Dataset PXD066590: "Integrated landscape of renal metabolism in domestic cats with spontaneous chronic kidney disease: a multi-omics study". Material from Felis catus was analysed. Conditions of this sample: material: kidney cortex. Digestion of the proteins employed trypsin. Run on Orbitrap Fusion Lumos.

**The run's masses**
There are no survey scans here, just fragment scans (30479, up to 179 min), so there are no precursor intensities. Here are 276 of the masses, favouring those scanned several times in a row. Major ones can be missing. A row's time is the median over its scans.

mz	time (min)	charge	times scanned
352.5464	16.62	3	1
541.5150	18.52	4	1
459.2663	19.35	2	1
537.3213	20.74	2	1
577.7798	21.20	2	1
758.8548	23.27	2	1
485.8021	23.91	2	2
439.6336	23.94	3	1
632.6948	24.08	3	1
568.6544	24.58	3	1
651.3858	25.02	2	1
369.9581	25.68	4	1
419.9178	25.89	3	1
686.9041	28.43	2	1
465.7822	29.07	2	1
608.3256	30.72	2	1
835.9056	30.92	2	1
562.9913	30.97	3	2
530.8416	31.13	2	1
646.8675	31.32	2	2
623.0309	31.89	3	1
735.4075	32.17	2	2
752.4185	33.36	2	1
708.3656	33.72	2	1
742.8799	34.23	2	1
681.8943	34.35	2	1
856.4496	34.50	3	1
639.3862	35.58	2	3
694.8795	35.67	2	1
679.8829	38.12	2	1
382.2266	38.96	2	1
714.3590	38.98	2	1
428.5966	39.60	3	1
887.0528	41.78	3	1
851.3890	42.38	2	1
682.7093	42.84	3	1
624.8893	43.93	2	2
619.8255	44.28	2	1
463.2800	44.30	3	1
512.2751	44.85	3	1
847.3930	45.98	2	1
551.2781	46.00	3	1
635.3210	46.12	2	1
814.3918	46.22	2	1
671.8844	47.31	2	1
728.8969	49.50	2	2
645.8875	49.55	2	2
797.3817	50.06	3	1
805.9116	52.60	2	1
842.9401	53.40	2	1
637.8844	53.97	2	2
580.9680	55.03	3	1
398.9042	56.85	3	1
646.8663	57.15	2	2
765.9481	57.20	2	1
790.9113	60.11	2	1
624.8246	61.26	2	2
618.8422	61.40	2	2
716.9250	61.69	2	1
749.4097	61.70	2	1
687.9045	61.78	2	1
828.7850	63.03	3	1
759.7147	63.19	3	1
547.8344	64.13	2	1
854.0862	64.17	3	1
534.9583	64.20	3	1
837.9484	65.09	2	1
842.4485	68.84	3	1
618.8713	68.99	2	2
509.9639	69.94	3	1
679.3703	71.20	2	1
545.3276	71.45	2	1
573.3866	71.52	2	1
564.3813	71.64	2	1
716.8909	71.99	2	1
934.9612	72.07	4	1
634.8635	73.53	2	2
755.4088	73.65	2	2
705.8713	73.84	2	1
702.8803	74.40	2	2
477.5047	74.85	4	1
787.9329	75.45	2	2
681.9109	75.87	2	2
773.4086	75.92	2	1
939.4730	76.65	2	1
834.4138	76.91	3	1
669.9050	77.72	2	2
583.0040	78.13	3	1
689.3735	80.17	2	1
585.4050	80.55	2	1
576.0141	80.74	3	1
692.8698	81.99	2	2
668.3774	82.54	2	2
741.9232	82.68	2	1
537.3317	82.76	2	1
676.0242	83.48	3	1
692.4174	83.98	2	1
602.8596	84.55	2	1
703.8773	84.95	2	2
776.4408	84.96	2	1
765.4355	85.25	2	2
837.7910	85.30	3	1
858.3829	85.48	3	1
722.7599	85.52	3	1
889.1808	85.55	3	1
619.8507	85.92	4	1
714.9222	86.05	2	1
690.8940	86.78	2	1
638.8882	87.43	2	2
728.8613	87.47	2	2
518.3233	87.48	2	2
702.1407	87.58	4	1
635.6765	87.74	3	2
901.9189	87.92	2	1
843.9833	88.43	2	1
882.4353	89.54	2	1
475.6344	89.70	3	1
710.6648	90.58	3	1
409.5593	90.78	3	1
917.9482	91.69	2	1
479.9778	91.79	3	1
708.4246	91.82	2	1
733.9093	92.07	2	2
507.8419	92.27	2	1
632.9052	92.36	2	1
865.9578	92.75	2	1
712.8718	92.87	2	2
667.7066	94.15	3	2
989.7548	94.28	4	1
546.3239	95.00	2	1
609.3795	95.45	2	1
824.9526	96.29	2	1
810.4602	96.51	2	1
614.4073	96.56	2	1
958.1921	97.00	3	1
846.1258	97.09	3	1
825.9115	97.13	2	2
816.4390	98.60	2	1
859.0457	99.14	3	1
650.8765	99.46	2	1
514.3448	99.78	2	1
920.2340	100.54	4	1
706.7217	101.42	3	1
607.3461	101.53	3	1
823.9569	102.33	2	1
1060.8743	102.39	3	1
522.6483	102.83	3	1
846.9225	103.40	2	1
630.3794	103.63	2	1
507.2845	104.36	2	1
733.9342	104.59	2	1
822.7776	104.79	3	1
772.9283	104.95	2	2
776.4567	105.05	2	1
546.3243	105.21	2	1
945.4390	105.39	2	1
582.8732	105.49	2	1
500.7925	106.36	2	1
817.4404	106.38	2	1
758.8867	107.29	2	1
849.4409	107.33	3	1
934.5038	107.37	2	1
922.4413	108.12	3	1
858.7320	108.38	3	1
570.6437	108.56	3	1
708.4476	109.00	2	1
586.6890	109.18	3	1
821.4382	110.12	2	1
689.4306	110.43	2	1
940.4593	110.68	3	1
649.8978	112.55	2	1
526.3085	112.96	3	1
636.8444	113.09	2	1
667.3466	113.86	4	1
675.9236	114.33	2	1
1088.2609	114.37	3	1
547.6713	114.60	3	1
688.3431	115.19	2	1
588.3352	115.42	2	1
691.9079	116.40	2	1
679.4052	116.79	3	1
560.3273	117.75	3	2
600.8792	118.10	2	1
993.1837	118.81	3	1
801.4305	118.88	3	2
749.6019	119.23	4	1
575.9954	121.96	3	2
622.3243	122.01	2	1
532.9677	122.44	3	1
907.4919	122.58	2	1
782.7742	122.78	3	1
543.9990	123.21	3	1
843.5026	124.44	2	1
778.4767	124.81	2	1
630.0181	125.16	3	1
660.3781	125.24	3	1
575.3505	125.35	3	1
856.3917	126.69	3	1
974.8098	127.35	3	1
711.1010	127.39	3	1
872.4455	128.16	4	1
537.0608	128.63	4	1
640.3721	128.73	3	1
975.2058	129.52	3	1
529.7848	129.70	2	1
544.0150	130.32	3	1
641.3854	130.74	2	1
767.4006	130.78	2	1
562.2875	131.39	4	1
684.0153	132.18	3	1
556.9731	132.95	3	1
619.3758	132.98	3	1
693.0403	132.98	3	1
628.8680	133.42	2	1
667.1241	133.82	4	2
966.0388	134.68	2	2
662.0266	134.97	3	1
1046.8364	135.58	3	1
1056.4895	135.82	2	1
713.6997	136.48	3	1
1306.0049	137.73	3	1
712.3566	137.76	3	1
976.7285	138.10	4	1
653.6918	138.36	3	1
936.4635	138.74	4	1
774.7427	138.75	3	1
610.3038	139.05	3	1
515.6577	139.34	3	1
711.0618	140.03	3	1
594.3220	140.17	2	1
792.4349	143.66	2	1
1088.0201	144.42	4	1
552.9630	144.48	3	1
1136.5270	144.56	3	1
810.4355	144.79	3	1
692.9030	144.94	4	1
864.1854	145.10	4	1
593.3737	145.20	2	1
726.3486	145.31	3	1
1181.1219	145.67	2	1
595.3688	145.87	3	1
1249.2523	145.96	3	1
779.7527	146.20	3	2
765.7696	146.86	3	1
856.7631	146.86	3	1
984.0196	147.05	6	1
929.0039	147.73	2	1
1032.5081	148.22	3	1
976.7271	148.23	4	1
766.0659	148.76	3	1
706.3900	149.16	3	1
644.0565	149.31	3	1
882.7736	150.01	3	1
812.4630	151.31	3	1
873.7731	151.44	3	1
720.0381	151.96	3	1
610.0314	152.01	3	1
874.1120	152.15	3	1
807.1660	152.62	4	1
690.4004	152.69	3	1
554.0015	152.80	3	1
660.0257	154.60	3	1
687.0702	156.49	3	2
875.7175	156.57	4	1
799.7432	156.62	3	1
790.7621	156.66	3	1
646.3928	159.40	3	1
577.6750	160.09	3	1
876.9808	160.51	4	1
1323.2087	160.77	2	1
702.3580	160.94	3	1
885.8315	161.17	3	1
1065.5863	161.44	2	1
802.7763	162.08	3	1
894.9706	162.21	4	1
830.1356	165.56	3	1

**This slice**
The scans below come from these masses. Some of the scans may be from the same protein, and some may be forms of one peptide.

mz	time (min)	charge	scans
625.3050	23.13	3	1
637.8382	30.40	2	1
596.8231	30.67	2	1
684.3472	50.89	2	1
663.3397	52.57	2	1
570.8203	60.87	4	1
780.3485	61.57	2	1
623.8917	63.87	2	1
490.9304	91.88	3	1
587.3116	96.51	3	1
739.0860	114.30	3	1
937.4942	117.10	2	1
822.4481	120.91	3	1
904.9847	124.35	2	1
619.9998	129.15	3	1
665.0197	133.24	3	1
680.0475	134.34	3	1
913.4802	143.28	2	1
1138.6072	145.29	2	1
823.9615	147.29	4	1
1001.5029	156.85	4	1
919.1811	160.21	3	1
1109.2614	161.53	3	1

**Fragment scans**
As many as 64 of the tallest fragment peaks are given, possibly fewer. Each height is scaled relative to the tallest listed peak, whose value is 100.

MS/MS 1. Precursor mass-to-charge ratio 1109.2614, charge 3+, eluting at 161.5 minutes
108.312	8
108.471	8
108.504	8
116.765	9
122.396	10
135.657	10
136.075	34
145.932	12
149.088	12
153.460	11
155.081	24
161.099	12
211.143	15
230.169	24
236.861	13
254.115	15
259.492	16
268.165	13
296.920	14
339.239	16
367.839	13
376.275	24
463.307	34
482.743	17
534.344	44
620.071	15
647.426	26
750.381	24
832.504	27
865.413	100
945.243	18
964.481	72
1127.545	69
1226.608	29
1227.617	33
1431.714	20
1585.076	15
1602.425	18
What each peak is:
y1 +K[TMT6plex]: 376.275
y2 +S: 463.307
y3 +A: 534.344
y4 +L: 647.426
y6 +NA: 832.504
b4: 750.381
b5 +D: 865.413
b6 +V: 964.481
b7 +Y: 1127.545
b8 +V: 1226.608
int(GP): 155.081
int(PL): 211.143
int(GPL): 268.165
Y immonium: 136.075
tag ion: 230.169
b8 M+1: 1227.617
Top hit: [TMT6plex]-EDYLDVYVFGVGPLVNQENINALASK[TMT6plex]
Match confidence: strong, 90%
Could also be: -

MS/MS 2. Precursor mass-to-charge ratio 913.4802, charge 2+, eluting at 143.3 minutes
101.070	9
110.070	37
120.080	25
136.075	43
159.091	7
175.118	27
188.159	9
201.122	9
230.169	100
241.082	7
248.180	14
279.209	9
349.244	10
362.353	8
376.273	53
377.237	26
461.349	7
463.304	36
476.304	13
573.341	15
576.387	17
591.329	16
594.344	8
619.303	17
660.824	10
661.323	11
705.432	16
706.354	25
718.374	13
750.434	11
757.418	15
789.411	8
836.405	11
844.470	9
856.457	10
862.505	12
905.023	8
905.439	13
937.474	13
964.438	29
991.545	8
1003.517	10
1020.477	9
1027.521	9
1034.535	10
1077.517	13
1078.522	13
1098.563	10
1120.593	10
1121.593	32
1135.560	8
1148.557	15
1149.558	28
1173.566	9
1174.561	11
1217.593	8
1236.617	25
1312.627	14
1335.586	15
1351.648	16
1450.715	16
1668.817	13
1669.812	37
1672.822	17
What each peak is:
y1 +R: 175.118
y7: 862.505
y8 +E: 991.545
y9 +E: 1120.593
b1 +[TMT6plex]-F: 377.237
b2 +V: 476.304
b3 +D: 591.329
b4 +D: 706.354
b6 +EE: 964.438
b7 +L: 1077.517
b8 +A: 1148.557
a1: 349.244
Q immonium: 101.070
F immonium: 120.080
Y immonium: 136.075
tag ion: 230.169
b7 M+1: 1078.522
Top hit: [TMT6plex]-FVDDEELAYVIQR
Match confidence: very strong, 99%
Could also be: -

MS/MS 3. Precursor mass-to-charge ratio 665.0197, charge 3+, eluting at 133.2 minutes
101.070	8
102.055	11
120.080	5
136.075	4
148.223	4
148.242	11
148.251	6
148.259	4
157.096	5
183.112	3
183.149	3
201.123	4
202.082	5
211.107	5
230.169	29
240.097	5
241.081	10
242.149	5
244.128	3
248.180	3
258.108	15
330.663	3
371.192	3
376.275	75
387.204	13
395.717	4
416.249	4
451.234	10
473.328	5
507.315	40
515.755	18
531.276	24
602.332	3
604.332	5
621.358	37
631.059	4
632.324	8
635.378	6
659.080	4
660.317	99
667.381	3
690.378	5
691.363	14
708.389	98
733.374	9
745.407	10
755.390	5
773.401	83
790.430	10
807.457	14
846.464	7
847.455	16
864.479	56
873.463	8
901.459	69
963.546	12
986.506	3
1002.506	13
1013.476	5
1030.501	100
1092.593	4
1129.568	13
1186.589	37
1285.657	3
What each peak is:
y1 +K[TMT6plex]: 376.275
y2 +M: 507.315
y3 +N: 621.358
y4 +S: 708.389
y5 +V: 807.457
y6 +G: 864.479
y7 +V: 963.546
y8 +E: 1092.593
b1 +[TMT6plex]-W: 416.249
b2 +D: 531.276
b3 +E: 660.317
b4 +L: 773.401
b5 +Q: 901.459
b6 +E: 1030.501
b7 +V: 1129.568
b8 +G: 1186.589
b9 +V: 1285.657
y3-NH3: 604.332
y4-H2O: 690.378
y4-NH3: 691.363
y5-NH3: 790.430
y5-NH3++: 395.717
y6-H2O: 846.464
y6-NH3: 847.455
b4-H2O: 755.390
b6-NH3: 1013.476
a3: 632.324
a4: 745.407
a5: 873.463
a6: 1002.506
int(VG): 157.096
int(SN): 202.082
int(QE-H2O): 240.097
int(LQ): 242.149
int(GVS): 244.128
int(QE): 258.108
int(ELQ): 371.192
Q immonium: 101.070
E immonium: 102.055
tag ion: 230.169
Top hit: [TMT6plex]-WDELQEVGVSNMK[TMT6plex]
Match confidence: very strong, 99%
Could also be: -

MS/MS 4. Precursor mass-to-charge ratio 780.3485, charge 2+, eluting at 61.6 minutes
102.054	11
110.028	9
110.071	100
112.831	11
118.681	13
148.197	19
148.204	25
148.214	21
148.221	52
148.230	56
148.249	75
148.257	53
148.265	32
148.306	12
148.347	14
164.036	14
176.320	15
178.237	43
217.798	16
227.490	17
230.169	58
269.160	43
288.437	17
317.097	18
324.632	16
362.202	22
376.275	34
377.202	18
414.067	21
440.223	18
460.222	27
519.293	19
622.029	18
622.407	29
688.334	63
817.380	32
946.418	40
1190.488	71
What each peak is:
y2 +HL: 269.160
b2 +[TMT6plex]-DD: 460.222
b4 +LD: 688.334
b5 +E: 817.380
b6 +E: 946.418
b8 +ED: 1190.488
E immonium: 102.054
H immonium: 110.071
tag ion: 230.169
Top hit: [TMT6plex]-DDLDEEEDTHL
Match confidence: very strong, 99%
Could also be: -

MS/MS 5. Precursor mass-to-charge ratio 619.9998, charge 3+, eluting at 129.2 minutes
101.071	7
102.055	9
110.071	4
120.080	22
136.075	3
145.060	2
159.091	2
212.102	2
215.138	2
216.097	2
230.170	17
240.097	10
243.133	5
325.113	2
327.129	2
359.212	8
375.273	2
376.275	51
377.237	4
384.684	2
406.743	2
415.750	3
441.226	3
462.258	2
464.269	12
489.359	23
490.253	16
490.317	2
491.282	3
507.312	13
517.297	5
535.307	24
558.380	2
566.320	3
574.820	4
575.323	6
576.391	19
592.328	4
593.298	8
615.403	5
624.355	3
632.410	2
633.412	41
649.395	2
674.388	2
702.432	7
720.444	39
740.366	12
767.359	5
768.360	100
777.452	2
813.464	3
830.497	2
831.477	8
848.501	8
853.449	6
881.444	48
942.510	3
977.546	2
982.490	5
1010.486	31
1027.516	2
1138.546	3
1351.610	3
What each peak is:
y1 +K[TMT6plex]: 376.275
y2 +L: 489.359
y3 +S: 576.391
y4 +G: 633.412
y5 +S: 720.444
y6 +Q: 848.501
y7 +E: 977.546
b1 +[TMT6plex]-E: 359.212
b2 +M: 490.253
b4 +MF: 768.360
b5 +L: 881.444
b6 +E: 1010.486
b7 +Q: 1138.546
y3-H2O: 558.380
y4-H2O: 615.403
y5-H2O: 702.432
y6-H2O: 830.497
y6-NH3: 831.477
y6-H2O++: 415.750
b10-H2O: 1351.610
a2: 462.258
a3: 593.298
a4: 740.366
a5: 853.449
a6: 982.490
int(SG): 145.060
int(LE-CO): 215.138
int(QS): 216.097
int(LE): 243.133
Q immonium: 101.071
E immonium: 102.055
F immonium: 120.080
tag ion: 230.170
Top hit: [TMT6plex]-EMMFLEQSGSLK[TMT6plex]
Match confidence: very strong, 99%
Could also be: -

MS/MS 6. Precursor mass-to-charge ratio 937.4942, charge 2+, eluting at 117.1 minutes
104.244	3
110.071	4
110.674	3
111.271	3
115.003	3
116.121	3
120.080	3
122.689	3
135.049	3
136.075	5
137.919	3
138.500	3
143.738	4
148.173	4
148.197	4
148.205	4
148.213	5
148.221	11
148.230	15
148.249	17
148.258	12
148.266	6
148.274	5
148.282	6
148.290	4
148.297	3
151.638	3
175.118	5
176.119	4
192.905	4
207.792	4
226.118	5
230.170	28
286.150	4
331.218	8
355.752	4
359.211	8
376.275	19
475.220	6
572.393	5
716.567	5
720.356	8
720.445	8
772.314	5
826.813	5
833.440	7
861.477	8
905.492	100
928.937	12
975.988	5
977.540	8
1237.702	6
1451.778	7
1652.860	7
Relative to scan 5, the neutral mass is about 16.00 Da heavier. The peaks in common include scan 5's b1, y1, y5 and y7.
What each peak is:
y1 +K[TMT6plex]: 376.275
y5: 720.445
y7 +EQ: 977.540
y9 +FL: 1237.702
b1 +[TMT6plex]-E: 359.211
y11-CH4SO: 1451.778
b4-CH4SO: 720.356
b5-CH4SO: 833.440
a1: 331.218
prec-CH4SO++: 905.492
F immonium: 120.080
tag ion: 230.170
Top hit: [TMT6plex]-EMM[Oxidation]FLEQSGSLK[TMT6plex]
Match confidence: weak, 60%
Could also be: [TMT6plex]-EM[Oxidation]MFLEQSGSLK[TMT6plex], very weak, 30%
These differ only in where the modification sits.

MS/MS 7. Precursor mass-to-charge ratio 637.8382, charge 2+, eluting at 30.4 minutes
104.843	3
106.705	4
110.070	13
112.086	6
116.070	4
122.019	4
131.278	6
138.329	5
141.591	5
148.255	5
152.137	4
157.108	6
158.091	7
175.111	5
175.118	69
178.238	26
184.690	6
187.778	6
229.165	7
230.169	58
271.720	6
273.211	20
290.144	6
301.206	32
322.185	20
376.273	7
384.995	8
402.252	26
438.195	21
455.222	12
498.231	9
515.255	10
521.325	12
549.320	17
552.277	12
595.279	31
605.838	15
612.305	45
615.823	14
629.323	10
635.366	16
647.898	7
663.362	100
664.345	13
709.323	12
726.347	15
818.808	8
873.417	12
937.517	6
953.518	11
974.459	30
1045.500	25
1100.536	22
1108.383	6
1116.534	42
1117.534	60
What each peak is:
y1 +R: 175.118
y2 +D: 290.144
y4 +PQ: 515.255
y5 +P: 612.305
y6 +N: 726.347
y7 +F: 873.417
y8 +T: 974.459
b1 +[TMT6plex]-A: 301.206
b2 +T: 402.252
b3 +F: 549.320
b4 +N: 663.362
y1-H2O: 157.108
y1-NH3: 158.091
y4-NH3: 498.231
y5-NH3: 595.279
y6-NH3: 709.323
a1: 273.211
a3: 521.325
a4: 635.366
prec-NH3++: 629.323
int(PPQD): 438.195
R-NH3 immonium: 112.086
tag ion: 230.169
Top hit: [TMT6plex]-ATFNPPQDR
Match confidence: very strong, 99%
Could also be: -

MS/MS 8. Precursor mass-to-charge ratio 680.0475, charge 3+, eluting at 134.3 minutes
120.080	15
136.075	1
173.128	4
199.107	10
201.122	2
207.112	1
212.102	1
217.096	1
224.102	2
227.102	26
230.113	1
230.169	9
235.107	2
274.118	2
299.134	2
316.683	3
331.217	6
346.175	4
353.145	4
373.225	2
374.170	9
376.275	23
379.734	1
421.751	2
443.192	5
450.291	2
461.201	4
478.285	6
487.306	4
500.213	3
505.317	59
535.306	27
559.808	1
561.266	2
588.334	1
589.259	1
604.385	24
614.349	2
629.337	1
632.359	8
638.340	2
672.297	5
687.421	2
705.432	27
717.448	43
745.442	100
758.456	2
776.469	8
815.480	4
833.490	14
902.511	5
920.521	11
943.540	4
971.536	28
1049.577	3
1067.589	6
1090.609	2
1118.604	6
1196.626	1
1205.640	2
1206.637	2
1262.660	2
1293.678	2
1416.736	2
What each peak is:
y1 +K[TMT6plex]: 376.275
y2 +E: 505.317
y3 +V: 604.385
y4 +T: 705.432
y5 +A: 776.469
y6 +G: 833.490
y7 +S: 920.521
y8 +F: 1067.589
y9 +E: 1196.626
y10 +P: 1293.678
b1 +[TMT6plex]-T: 331.217
b2 +F: 478.285
b3 +G: 535.306
b4 +P: 632.359
b5 +I: 745.442
b7 +PE: 971.536
b8 +F: 1118.604
b9 +S: 1205.640
b10 +G: 1262.660
y2-H2O: 487.306
y4-H2O: 687.421
y5-H2O: 758.456
y5-H2O++: 379.734
y6-H2O: 815.480
y7-H2O: 902.511
y8-H2O: 1049.577
y10-H2O++: 638.340
b4-H2O: 614.349
b12-H2O: 1416.736
a2: 450.291
a5: 717.448
a7: 943.540
a8: 1090.609
int(TV-CO): 173.128
int(PE-CO): 199.107
int(TV): 201.122
int(FS-CO): 207.112
int(GAT-H2O): 212.102
int(FS-H2O): 217.096
int(PE): 227.102
int(GAT): 230.113
int(FS): 235.107
int(PEF): 374.170
int(PEFS): 461.201
int(PEFSGA): 589.259
F immonium: 120.080
tag ion: 230.169
b9 M+1: 1206.637
Top hit: [TMT6plex]-TFGPIPEFSGATVEK[TMT6plex]
Match confidence: very strong, 99%
Could also be: -

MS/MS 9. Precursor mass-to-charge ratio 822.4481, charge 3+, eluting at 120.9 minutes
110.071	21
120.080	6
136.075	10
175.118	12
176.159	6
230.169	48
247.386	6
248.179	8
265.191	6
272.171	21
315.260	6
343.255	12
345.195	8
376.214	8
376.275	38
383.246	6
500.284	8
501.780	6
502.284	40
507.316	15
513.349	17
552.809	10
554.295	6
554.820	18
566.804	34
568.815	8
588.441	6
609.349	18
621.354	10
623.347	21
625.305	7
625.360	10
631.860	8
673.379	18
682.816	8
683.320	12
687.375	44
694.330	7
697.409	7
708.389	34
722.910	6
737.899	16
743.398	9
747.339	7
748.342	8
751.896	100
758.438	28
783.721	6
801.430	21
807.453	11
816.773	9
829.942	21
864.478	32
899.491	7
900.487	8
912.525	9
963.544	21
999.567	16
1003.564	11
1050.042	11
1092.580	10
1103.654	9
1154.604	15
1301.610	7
Against scan 3, the neutral mass is about 472.29 Da heavier. Shared peaks include that scan's y1, y2, y3, y4, y5, y6, y7 and y8. Shifted by that mass: that scan's b2 to 1003.564 (b4 here).
What each peak is:
y1 +K[TMT6plex]: 376.275
y2 +M: 507.316
y3 +N: 621.354
y4 +S: 708.389
y5 +V: 807.453
y6 +G: 864.478
y7 +V: 963.544
y8 +E: 1092.580
b1 +[TMT6plex]-D: 345.195
b4 +K[TMT6plex]WD: 1003.564
b4++: 502.284
b5++ +E: 566.804
b6++ +L: 623.347
b7++ +Q: 687.375
b8++ +E: 751.896
b9++ +V: 801.430
b10++ +G: 829.942
prec-NH3+++: 816.773
tag ion: 230.169
Top hit: [TMT6plex]-DK[TMT6plex]WDELQEVGVSNMK[TMT6plex]
Match confidence: very strong, 99%
Could also be: -

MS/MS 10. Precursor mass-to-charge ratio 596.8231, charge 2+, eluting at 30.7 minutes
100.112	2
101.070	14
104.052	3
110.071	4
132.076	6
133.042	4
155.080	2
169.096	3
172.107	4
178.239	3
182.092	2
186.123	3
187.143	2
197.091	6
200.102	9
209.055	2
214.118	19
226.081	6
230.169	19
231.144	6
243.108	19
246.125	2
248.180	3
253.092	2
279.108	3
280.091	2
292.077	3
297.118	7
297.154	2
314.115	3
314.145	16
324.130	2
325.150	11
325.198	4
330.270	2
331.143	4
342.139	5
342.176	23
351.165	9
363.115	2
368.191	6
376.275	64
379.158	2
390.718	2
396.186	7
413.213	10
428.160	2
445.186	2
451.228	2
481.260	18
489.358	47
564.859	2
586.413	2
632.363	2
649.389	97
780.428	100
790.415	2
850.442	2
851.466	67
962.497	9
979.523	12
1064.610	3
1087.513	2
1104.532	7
What each peak is:
y1 +K[TMT6plex]: 376.275
y2 +L: 489.358
y3 +C[Carbamidomethyl]: 649.389
y4 +M: 780.428
y4++: 390.718
y5 +A: 851.466
y6 +Q: 979.523
b2 +VN: 214.118
b3 +Q: 342.176
b4 +A: 413.213
y3-NH3: 632.363
y6-NH3: 962.497
b2-NH3: 197.091
b3-NH3: 325.150
b4-NH3: 396.186
a2: 186.123
int(QA-CO): 172.107
int(QA): 200.102
int(NQ): 243.108
int(MC[Carbamidomethyl]): 292.077
int(NQA): 314.145
int(QAM): 331.143
int(AMC[Carbamidomethyl]): 363.115
int(NQAM): 445.186
Q immonium: 101.070
M immonium: 104.052
C(cam) immonium: 133.042
tag ion: 230.169
Top hit: VNQAMC[Carbamidomethyl]LK[TMT6plex]
Match confidence: very strong, 99%
Could also be: -

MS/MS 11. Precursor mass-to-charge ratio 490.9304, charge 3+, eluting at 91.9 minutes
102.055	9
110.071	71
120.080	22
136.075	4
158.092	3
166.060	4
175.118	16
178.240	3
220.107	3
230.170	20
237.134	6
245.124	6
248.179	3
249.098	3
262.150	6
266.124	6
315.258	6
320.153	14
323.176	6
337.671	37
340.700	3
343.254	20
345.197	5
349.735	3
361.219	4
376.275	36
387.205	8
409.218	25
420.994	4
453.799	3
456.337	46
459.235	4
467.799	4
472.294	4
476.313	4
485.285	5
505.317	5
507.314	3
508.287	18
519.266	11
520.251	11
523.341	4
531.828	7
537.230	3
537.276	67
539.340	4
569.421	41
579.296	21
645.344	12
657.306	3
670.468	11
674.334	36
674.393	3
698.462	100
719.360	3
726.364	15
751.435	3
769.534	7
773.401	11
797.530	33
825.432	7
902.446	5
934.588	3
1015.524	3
What each peak is:
y1 +R: 175.118
y2 +S: 262.150
y3 +V: 361.219
y4 +F: 508.287
y5 +H: 645.344
y5++: 323.176
b1 +[TMT6plex]-D: 345.197
b3 +YA: 579.296
b4 +F: 726.364
b5 +V: 825.432
y1-NH3: 158.092
y2-NH3: 245.124
H immonium: 110.071
F immonium: 120.080
Y immonium: 136.075
tag ion: 230.170
Top hit: [TMT6plex]-DYAFVHFVSR picked at isotope +1
Match confidence: very strong, 99%
Could also be: -

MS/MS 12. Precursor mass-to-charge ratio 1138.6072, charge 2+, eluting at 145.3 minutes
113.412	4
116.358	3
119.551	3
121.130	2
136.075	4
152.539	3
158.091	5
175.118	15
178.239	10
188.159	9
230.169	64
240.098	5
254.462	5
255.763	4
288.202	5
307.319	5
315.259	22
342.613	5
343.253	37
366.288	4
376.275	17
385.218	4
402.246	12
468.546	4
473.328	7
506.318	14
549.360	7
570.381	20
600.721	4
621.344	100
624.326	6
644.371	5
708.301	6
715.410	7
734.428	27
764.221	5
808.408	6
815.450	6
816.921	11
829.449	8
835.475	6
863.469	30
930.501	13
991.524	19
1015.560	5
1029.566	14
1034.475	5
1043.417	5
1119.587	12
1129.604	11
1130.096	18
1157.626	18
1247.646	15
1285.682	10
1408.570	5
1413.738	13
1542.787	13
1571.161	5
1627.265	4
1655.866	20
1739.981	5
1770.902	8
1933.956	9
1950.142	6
What each peak is:
y1 +R: 175.118
y2 +I: 288.202
y3 +N: 402.246
y5 +LE: 644.371
y6 +A: 715.410
y7 +N: 829.449
y8 +T: 930.501
y9 +V: 1029.566
y10 +Q: 1157.626
y11 +Q: 1285.682
y12 +Q: 1413.738
y13 +E: 1542.787
y14 +I: 1655.866
y15 +D: 1770.902
y16 +Y: 1933.956
b1 +[TMT6plex]-L: 343.253
b2 +Y: 506.318
b3 +D: 621.344
b4 +I: 734.428
b5 +E: 863.469
b6 +Q: 991.524
b7 +Q: 1119.587
b8 +Q: 1247.646
y1-NH3: 158.091
y3-NH3: 385.218
a1: 315.259
a5: 835.475
prec-H2O++: 1129.604
prec-NH3++: 1130.096
Y immonium: 136.075
tag ion: 230.169
Top hit: [TMT6plex]-LYDIEQQQVTNALENIR
Match confidence: very strong, 99%
Could also be: -

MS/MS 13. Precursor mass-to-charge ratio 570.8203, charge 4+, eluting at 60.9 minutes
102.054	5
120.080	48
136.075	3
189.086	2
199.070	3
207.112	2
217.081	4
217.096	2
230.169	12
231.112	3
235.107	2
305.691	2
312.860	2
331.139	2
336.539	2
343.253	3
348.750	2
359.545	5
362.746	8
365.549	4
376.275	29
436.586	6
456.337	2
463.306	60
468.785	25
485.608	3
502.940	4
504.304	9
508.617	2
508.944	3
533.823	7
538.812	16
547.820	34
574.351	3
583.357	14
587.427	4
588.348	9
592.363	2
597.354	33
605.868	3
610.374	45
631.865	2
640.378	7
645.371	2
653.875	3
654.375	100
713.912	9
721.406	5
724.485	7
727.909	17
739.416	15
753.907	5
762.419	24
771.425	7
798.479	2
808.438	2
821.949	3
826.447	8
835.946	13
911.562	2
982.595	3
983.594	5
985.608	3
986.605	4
What each peak is:
y1 +K[TMT6plex]: 376.275
y2 +S: 463.306
y3 +F: 610.374
y3++: 305.691
y4 +E: 739.416
y5 +S: 826.447
b1 +[TMT6plex]-K[TMT6plex]: 587.427
b2 +H: 724.485
b2++: 362.746
b4++ +PD: 468.785
b4+++: 312.860
b5++ +A: 504.304
b5+++: 336.539
b6++ +S: 547.820
b6+++: 365.549
b7++ +V: 597.354
b8++ +N: 654.375
b8+++: 436.586
b9++ +F: 727.909
b9+++: 485.608
b10++ +S: 771.425
b11++ +E: 835.946
y3-H2O: 592.363
y4-H2O: 721.406
y5-H2O: 808.438
b6-H2O++: 538.812
b7-H2O++: 588.348
b8-H2O++: 645.371
b10-H2O++: 762.419
int(SE-CO): 189.086
int(SE-H2O): 199.070
int(FS-CO): 207.112
int(SE): 217.081
int(FS-H2O): 217.096
int(FS): 235.107
E immonium: 102.054
F immonium: 120.080
tag ion: 230.169
Top hit: [TMT6plex]-K[TMT6plex]HPDASVNFSEFSK[TMT6plex]
Match confidence: very strong, 99%
Could also be: -

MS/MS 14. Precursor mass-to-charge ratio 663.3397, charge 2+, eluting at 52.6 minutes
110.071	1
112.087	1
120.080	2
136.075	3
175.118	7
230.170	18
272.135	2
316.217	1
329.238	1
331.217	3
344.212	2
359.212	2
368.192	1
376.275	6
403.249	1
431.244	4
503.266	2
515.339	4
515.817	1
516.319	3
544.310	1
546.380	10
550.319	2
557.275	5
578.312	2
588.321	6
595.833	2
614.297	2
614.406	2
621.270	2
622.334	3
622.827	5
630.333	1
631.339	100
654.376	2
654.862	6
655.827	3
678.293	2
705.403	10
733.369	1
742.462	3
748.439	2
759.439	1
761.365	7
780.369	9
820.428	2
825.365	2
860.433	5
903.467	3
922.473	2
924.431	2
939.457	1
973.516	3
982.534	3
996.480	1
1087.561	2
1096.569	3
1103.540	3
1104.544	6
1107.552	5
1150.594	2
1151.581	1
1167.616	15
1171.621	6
What each peak is:
y1 +R: 175.118
y6: 705.403
y7 +D: 820.428
b1 +[TMT6plex]-E: 359.212
b3 +M[Oxidation]D: 621.270
b4 +G: 678.293
b5 +F: 825.365
b6 +V: 924.431
y2-NH3: 272.135
y8-CH4SO: 903.467
b3-CH4SO: 557.275
b4-CH4SO: 614.297
b5-CH4SO: 761.365
b6-CH4SO: 860.433
b7-CH4SO: 973.516
b8-CH4SO: 1087.561
a1: 331.217
prec-CH4SO++: 631.339
R-NH3 immonium: 112.087
F immonium: 120.080
tag ion: 230.170
Top hit: [TMT6plex]-EM[Oxidation]DGFVLNR
Match confidence: strong, 90%
Could also be: -

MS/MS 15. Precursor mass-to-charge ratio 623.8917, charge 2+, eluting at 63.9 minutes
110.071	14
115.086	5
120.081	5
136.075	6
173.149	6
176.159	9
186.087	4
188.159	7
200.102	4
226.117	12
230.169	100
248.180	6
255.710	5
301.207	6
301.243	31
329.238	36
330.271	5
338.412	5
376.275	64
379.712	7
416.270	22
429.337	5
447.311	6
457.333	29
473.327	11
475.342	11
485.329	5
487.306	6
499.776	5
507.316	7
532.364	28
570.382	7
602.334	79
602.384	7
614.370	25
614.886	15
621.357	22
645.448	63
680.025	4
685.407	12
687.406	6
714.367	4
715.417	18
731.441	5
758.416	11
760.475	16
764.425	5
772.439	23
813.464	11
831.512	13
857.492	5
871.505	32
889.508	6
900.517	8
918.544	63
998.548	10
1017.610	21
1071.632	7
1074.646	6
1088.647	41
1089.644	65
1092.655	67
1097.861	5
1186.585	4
What each peak is:
y1 +K[TMT6plex]: 376.275
y2 +V: 475.342
y3 +G: 532.364
y4 +L: 645.448
y5 +D: 760.475
y6 +A: 831.512
y7 +S: 918.544
b1 +[TMT6plex]-V: 329.238
b2 +S: 416.270
b3 +A: 487.306
b4 +D: 602.334
b5 +L: 715.417
b6 +G: 772.439
b7 +V: 871.505
y2-H2O: 457.333
a1: 301.243
prec-H2O++: 614.886
tag ion: 230.169
Top hit: [TMT6plex]-VSADLGVK[TMT6plex]
Match confidence: very strong, 99%
Could also be: -

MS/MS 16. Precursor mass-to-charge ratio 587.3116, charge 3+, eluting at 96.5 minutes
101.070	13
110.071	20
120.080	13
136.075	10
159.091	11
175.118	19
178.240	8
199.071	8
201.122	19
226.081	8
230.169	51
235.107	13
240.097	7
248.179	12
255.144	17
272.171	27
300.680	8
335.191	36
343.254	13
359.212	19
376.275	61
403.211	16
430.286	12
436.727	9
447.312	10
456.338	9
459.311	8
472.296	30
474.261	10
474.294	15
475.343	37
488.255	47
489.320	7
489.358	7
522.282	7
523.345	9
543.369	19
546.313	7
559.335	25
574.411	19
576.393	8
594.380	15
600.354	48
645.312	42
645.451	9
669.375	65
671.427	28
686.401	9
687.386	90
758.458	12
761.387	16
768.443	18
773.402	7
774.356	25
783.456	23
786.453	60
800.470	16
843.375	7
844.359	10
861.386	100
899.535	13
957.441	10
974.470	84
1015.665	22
What each peak is:
y1 +R: 175.118
y2 +P: 272.171
y3 +M: 403.211
y5 +NQ: 645.312
y6 +E: 774.356
y7 +S: 861.386
y8 +L: 974.470
b1 +[TMT6plex]-E: 359.212
b2 +I: 472.296
b3 +Q: 600.354
b4 +S: 687.386
b5 +V: 786.453
b6 +L: 899.535
y2-NH3: 255.144
y7-H2O: 843.375
y7-NH3: 844.359
y8-NH3: 957.441
b4-H2O: 669.375
b5-H2O: 768.443
a5: 758.458
int(LS): 201.122
Q immonium: 101.070
tag ion: 230.169
Top hit: [TMT6plex]-EIQSVLSENQMPR
Match confidence: very strong, 99%
Could also be: -

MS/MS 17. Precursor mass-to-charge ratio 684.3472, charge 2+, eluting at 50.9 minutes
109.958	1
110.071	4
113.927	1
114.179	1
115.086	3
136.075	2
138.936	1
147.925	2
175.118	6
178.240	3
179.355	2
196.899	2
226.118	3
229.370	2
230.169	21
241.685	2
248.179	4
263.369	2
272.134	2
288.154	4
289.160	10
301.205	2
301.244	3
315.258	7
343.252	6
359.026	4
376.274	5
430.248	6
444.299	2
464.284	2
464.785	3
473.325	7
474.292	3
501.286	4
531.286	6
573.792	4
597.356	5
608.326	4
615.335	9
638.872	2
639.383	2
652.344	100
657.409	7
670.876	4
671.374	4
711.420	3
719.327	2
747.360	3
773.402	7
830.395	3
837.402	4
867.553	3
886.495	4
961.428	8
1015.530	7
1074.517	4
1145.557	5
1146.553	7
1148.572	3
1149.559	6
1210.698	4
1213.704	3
What each peak is:
y1 +R: 175.118
y2 +N: 289.160
y4 +LE: 531.286
y6 +SE: 747.360
b1 +[TMT6plex]-L: 343.252
b2 +M: 474.292
b5 +M[Oxidation]SE: 837.402
y2-NH3: 272.134
y7-CH4SO: 830.395
b5-CH4SO: 773.402
b7-CH4SO: 1015.530
a1: 315.258
prec-CH4SO++: 652.344
tag ion: 230.169
Top hit: [TMT6plex]-LMM[Oxidation]SELENR
Match confidence: strong, 85%
Could also be: -

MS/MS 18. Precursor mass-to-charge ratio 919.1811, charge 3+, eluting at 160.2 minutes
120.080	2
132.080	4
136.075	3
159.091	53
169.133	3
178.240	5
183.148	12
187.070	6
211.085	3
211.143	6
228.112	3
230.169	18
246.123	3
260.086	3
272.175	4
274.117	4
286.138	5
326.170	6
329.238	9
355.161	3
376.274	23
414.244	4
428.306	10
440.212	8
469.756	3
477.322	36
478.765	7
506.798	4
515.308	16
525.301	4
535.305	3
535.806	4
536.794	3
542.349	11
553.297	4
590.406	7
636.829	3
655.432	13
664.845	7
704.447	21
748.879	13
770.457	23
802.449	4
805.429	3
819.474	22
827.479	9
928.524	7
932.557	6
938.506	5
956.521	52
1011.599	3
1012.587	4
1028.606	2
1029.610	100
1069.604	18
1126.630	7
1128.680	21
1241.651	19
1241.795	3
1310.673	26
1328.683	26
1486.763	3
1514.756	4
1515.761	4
What each peak is:
y1 +K[TMT6plex]: 376.274
y2 +T: 477.322
y3 +L: 590.406
y4 +N: 704.447
y5 +D: 819.474
y6 +L: 932.557
y7 +P: 1029.610
y7++: 515.308
y8 +V: 1128.680
b1 +[TMT6plex]-V: 329.238
b2 +V: 428.306
b3 +N: 542.349
b4 +L: 655.432
b5 +N[Deamidated]: 770.457
b6 +G: 827.479
b7 +E: 956.521
b8 +L: 1069.604
b9 +G: 1126.630
b10 +D: 1241.651
b11 +S: 1328.683
b12 +W: 1514.756
y5-NH3: 802.449
y7-H2O: 1011.599
y7-NH3: 1012.587
y7-NH3++: 506.798
b7-H2O: 938.506
b11-H2O: 1310.673
a7: 928.524
a12: 1486.763
int(PL-CO): 183.148
int(GE): 187.070
int(PL): 211.143
int(SW-CO): 246.123
int(GDS): 260.086
int(SW): 274.117
int(LN[Deamidated]G): 286.138
int(PLD): 326.170
int(PLDN): 440.212
int(PLDNL): 553.297
W immonium: 159.091
tag ion: 230.169
b12 M+1: 1515.761
Top hit: [TMT6plex]-VVNLN[Deamidated]GELGDSWIVPLDNLTK[TMT6plex]
Match confidence: very strong, 99%
Could also be: -

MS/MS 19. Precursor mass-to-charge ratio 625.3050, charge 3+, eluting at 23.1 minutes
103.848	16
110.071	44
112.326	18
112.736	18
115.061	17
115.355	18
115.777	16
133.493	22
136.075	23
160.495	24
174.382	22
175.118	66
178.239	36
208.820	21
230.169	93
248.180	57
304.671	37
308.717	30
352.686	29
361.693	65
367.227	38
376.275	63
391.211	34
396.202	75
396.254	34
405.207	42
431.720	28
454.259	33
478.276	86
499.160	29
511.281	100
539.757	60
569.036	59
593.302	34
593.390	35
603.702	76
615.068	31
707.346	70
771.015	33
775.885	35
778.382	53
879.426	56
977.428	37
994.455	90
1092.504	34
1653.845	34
What each peak is:
y1 +R: 175.118
y4 +GFV: 478.276
y5 +D: 593.302
y6 +N: 707.346
y7 +A: 778.382
y8 +T: 879.426
y9 +D: 994.455
b1 +[TMT6plex]-H: 367.227
b2 +S: 454.259
b3 +G: 511.281
b4++ +P: 304.671
b5++ +N: 361.693
b6++ +S: 405.207
y9-NH3: 977.428
b5-H2O++: 352.686
b6-H2O++: 396.202
b7-H2O++: 431.720
b9-H2O++: 539.757
H immonium: 110.071
tag ion: 230.169
Top hit: [TMT6plex]-HSGPNSADTANDGFVR
Match confidence: very strong, 99%
Could also be: -

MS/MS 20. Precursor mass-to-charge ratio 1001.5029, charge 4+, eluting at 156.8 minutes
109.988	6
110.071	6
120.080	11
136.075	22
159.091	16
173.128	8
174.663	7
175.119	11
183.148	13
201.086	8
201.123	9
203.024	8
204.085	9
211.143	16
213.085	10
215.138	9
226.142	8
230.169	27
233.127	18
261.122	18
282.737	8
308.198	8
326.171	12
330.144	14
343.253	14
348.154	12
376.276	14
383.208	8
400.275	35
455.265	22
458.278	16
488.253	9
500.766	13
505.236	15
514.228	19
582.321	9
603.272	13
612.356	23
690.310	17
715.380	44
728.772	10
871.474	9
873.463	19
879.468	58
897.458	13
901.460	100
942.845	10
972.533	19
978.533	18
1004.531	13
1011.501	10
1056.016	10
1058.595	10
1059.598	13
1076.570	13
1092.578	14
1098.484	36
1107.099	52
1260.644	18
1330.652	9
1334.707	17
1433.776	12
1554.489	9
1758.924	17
What each peak is:
y1 +R: 175.119
y8: 879.468
y9 +V: 978.533
y10 +N: 1092.578
y12 +EL: 1334.707
y13 +V: 1433.776
y16 +PDI: 1758.924
y20++: 1107.099
b2 +[TMT6plex]-GL: 400.275
b4 +PN[Deamidated]: 612.356
b9: 897.458
b11 +GG: 1011.501
int(PPL): 308.198
int(LPN[Deamidated]): 326.171
int(PPLF): 455.265
F immonium: 120.080
Y immonium: 136.075
tag ion: 230.169
Top hit: [TMT6plex]-GLPN[Deamidated]GGGGGGGSGSSSSSAEPPLFPDIVELNVGGQVYVTR
Match confidence: strong, 85%
Could also be: -

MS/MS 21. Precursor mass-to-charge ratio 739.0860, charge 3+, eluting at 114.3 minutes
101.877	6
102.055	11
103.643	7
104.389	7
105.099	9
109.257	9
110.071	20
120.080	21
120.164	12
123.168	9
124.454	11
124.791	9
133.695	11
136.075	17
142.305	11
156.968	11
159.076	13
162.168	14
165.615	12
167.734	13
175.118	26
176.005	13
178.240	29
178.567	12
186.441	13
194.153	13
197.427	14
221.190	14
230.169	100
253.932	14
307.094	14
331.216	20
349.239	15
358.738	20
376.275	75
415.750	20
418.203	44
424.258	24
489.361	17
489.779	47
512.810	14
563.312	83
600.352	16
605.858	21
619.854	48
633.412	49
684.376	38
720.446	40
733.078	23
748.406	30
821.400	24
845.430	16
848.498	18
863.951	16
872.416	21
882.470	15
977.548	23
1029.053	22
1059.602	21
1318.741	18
Compared with scan 5, this peptide measures about 357.26 Da heavier. Shared peaks include that scan's y1, y2, y4, y5, y6 and y7.
What each peak is:
y1 +K[TMT6plex]: 376.275
y2 +L: 489.361
y4 +GS: 633.412
y5 +S: 720.446
y6 +Q: 848.498
y7 +E: 977.548
b2++ +[TMT6plex]-K[TMT6plex]E: 358.738
b3++ +M: 424.258
b4++ +M: 489.779
b5++ +F: 563.312
b6++ +L: 619.854
b7++ +E: 684.376
b8++ +Q: 748.406
b11++ +SGS: 863.951
b3-NH3++: 415.750
prec-H2O+++: 733.078
E immonium: 102.055
F immonium: 120.080
tag ion: 230.169
Top hit: [TMT6plex]-K[TMT6plex]EMMFLEQSGSLK[TMT6plex]
Match confidence: very strong, 99%
Could also be: -

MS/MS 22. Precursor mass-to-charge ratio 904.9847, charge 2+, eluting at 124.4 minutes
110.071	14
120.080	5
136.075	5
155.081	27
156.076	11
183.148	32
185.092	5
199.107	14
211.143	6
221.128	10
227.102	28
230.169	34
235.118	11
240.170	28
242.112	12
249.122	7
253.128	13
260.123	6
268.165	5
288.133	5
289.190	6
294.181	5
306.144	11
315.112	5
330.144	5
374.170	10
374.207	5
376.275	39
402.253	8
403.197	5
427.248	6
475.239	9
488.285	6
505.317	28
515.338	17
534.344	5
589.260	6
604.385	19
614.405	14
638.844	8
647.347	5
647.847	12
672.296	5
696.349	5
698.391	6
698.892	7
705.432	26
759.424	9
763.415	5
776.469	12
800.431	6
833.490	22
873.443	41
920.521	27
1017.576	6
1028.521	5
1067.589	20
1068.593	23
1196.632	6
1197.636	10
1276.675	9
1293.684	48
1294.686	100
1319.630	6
Against scan 8, this peptide measures about 229.17 Da lighter. Recurring here: that scan's y3, y4, y5, y6, y7, y8, y9 and y10. Shifted by that mass: that scan's b2 to 249.122, b3 to 306.144, b4 to 403.197.
What each peak is:
y1 +K[TMT6plex]: 376.275
y2 +E: 505.317
y3 +V: 604.385
y4 +T: 705.432
y5 +A: 776.469
y6 +G: 833.490
y7 +S: 920.521
y8 +F: 1067.589
y9 +E: 1196.632
y10 +P: 1293.684
y10++: 647.347
b2 +TF: 249.122
b3 +G: 306.144
b4 +P: 403.197
y2-NH3: 488.285
b3-H2O: 288.133
a2: 221.128
int(GPI): 268.165
int(PEF): 374.170
int(PEFSGA): 589.260
F immonium: 120.080
tag ion: 230.169
y8 M+1: 1068.593
Top hit: TFGPIPEFSGATVEK[TMT6plex]
Match confidence: very strong, 99%
Could also be: -

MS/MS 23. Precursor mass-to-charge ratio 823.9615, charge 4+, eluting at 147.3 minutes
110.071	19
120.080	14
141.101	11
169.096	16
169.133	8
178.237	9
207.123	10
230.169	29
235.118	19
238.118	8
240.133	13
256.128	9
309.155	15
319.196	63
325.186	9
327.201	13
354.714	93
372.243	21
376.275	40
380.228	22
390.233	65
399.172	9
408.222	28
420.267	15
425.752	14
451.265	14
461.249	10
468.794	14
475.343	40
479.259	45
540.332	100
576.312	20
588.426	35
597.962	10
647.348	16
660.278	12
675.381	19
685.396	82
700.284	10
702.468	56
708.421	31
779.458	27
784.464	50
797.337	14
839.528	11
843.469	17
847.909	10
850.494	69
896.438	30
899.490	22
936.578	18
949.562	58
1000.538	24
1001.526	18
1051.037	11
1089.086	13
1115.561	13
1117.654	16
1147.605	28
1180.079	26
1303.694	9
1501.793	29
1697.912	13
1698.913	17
What each peak is:
y6: 685.396
y7 +V: 784.464
y8 +D: 899.490
y9 +T: 1000.538
y10 +F: 1147.605
y12 +GV: 1303.694
y14 +PT: 1501.793
y16 +PV: 1697.912
b2 +[TMT6plex]-AA: 372.243
b4 +PA: 540.332
b6 +PA: 708.421
b7 +A: 779.458
b8 +A: 850.494
b9 +V: 949.562
b11 +PA: 1117.654
int(PTG-H2O): 238.118
int(APA): 240.133
int(PTG): 256.128
int(PGPG): 309.155
int(PGVA): 325.186
int(PAPAA): 408.222
int(PAPAAA): 479.259
F immonium: 120.080
tag ion: 230.169
y16 M+1: 1698.913
Top hit: [TMT6plex]-AAPAPAAAVPAPGPGVAPVPTGVFTDVPVSNIR
Match confidence: strong, 90%
Could also be: -

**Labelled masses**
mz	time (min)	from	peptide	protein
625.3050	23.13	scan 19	[TMT6plex]-HSGPNSADTANDGFVR	HNRNPF
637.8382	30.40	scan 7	[TMT6plex]-ATFNPPQDR	PODXL
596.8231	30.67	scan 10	VNQAMC[Carbamidomethyl]LK[TMT6plex]	CRYL1
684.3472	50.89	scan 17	[TMT6plex]-LMM[Oxidation]SELENR	AK4
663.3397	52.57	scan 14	[TMT6plex]-EM[Oxidation]DGFVLNR	CRYL1
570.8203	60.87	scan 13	[TMT6plex]-K[TMT6plex]HPDASVNFSEFSK[TMT6plex]	HMGB1
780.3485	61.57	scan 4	[TMT6plex]-DDLDEEEDTHL	PODXL
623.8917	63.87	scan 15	[TMT6plex]-VSADLGVK[TMT6plex]	SPR
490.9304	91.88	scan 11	[TMT6plex]-DYAFVHFVSR picked at isotope +1	RBM47
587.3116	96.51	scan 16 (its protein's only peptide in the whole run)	[TMT6plex]-EIQSVLSENQMPR	CYP24A1 (rests on one peptide)
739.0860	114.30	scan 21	[TMT6plex]-K[TMT6plex]EMMFLEQSGSLK[TMT6plex]	CRYL1
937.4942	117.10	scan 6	[TMT6plex]-EMM[Oxidation]FLEQSGSLK[TMT6plex] (site uncertain)	CRYL1
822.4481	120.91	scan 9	[TMT6plex]-DK[TMT6plex]WDELQEVGVSNMK[TMT6plex]	PODXL
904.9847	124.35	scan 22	TFGPIPEFSGATVEK[TMT6plex]	CRYL1
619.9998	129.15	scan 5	[TMT6plex]-EMMFLEQSGSLK[TMT6plex]	CRYL1
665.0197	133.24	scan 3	[TMT6plex]-WDELQEVGVSNMK[TMT6plex]	PODXL
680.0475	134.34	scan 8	[TMT6plex]-TFGPIPEFSGATVEK[TMT6plex]	CRYL1
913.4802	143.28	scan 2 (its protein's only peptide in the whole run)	[TMT6plex]-FVDDEELAYVIQR	COQ4 (rests on one peptide)
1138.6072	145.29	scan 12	[TMT6plex]-LYDIEQQQVTNALENIR	CRYL1
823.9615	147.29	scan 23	[TMT6plex]-AAPAPAAAVPAPGPGVAPVPTGVFTDVPVSNIR	DLAT
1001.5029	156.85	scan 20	[TMT6plex]-GLPN[Deamidated]GGGGGGGSGSSSSSAEPPLFPDIVELNVGGQVYVTR	KCTD12
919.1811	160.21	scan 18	[TMT6plex]-VVNLN[Deamidated]GELGDSWIVPLDNLTK[TMT6plex]	PODXL
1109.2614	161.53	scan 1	[TMT6plex]-EDYLDVYVFGVGPLVNQENINALASK[TMT6plex]	CFB

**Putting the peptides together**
- Scans 3, 4, 7, 9 and 18: 5 peptides of Podocalyxin (PODXL, A0ABI7WQR9). These scans cover residues 406-414, 450-464 and 547-578 of its 578 residues.
- Scans 5, 6, 8, 10, 12, 14, 21 and 22: 6 peptides of L-gulonate 3-dehydrogenase (CRYL1, A0ABI7YSW0). These scans cover residues 34-63, 189-197 and 265-287 of its 319 residues.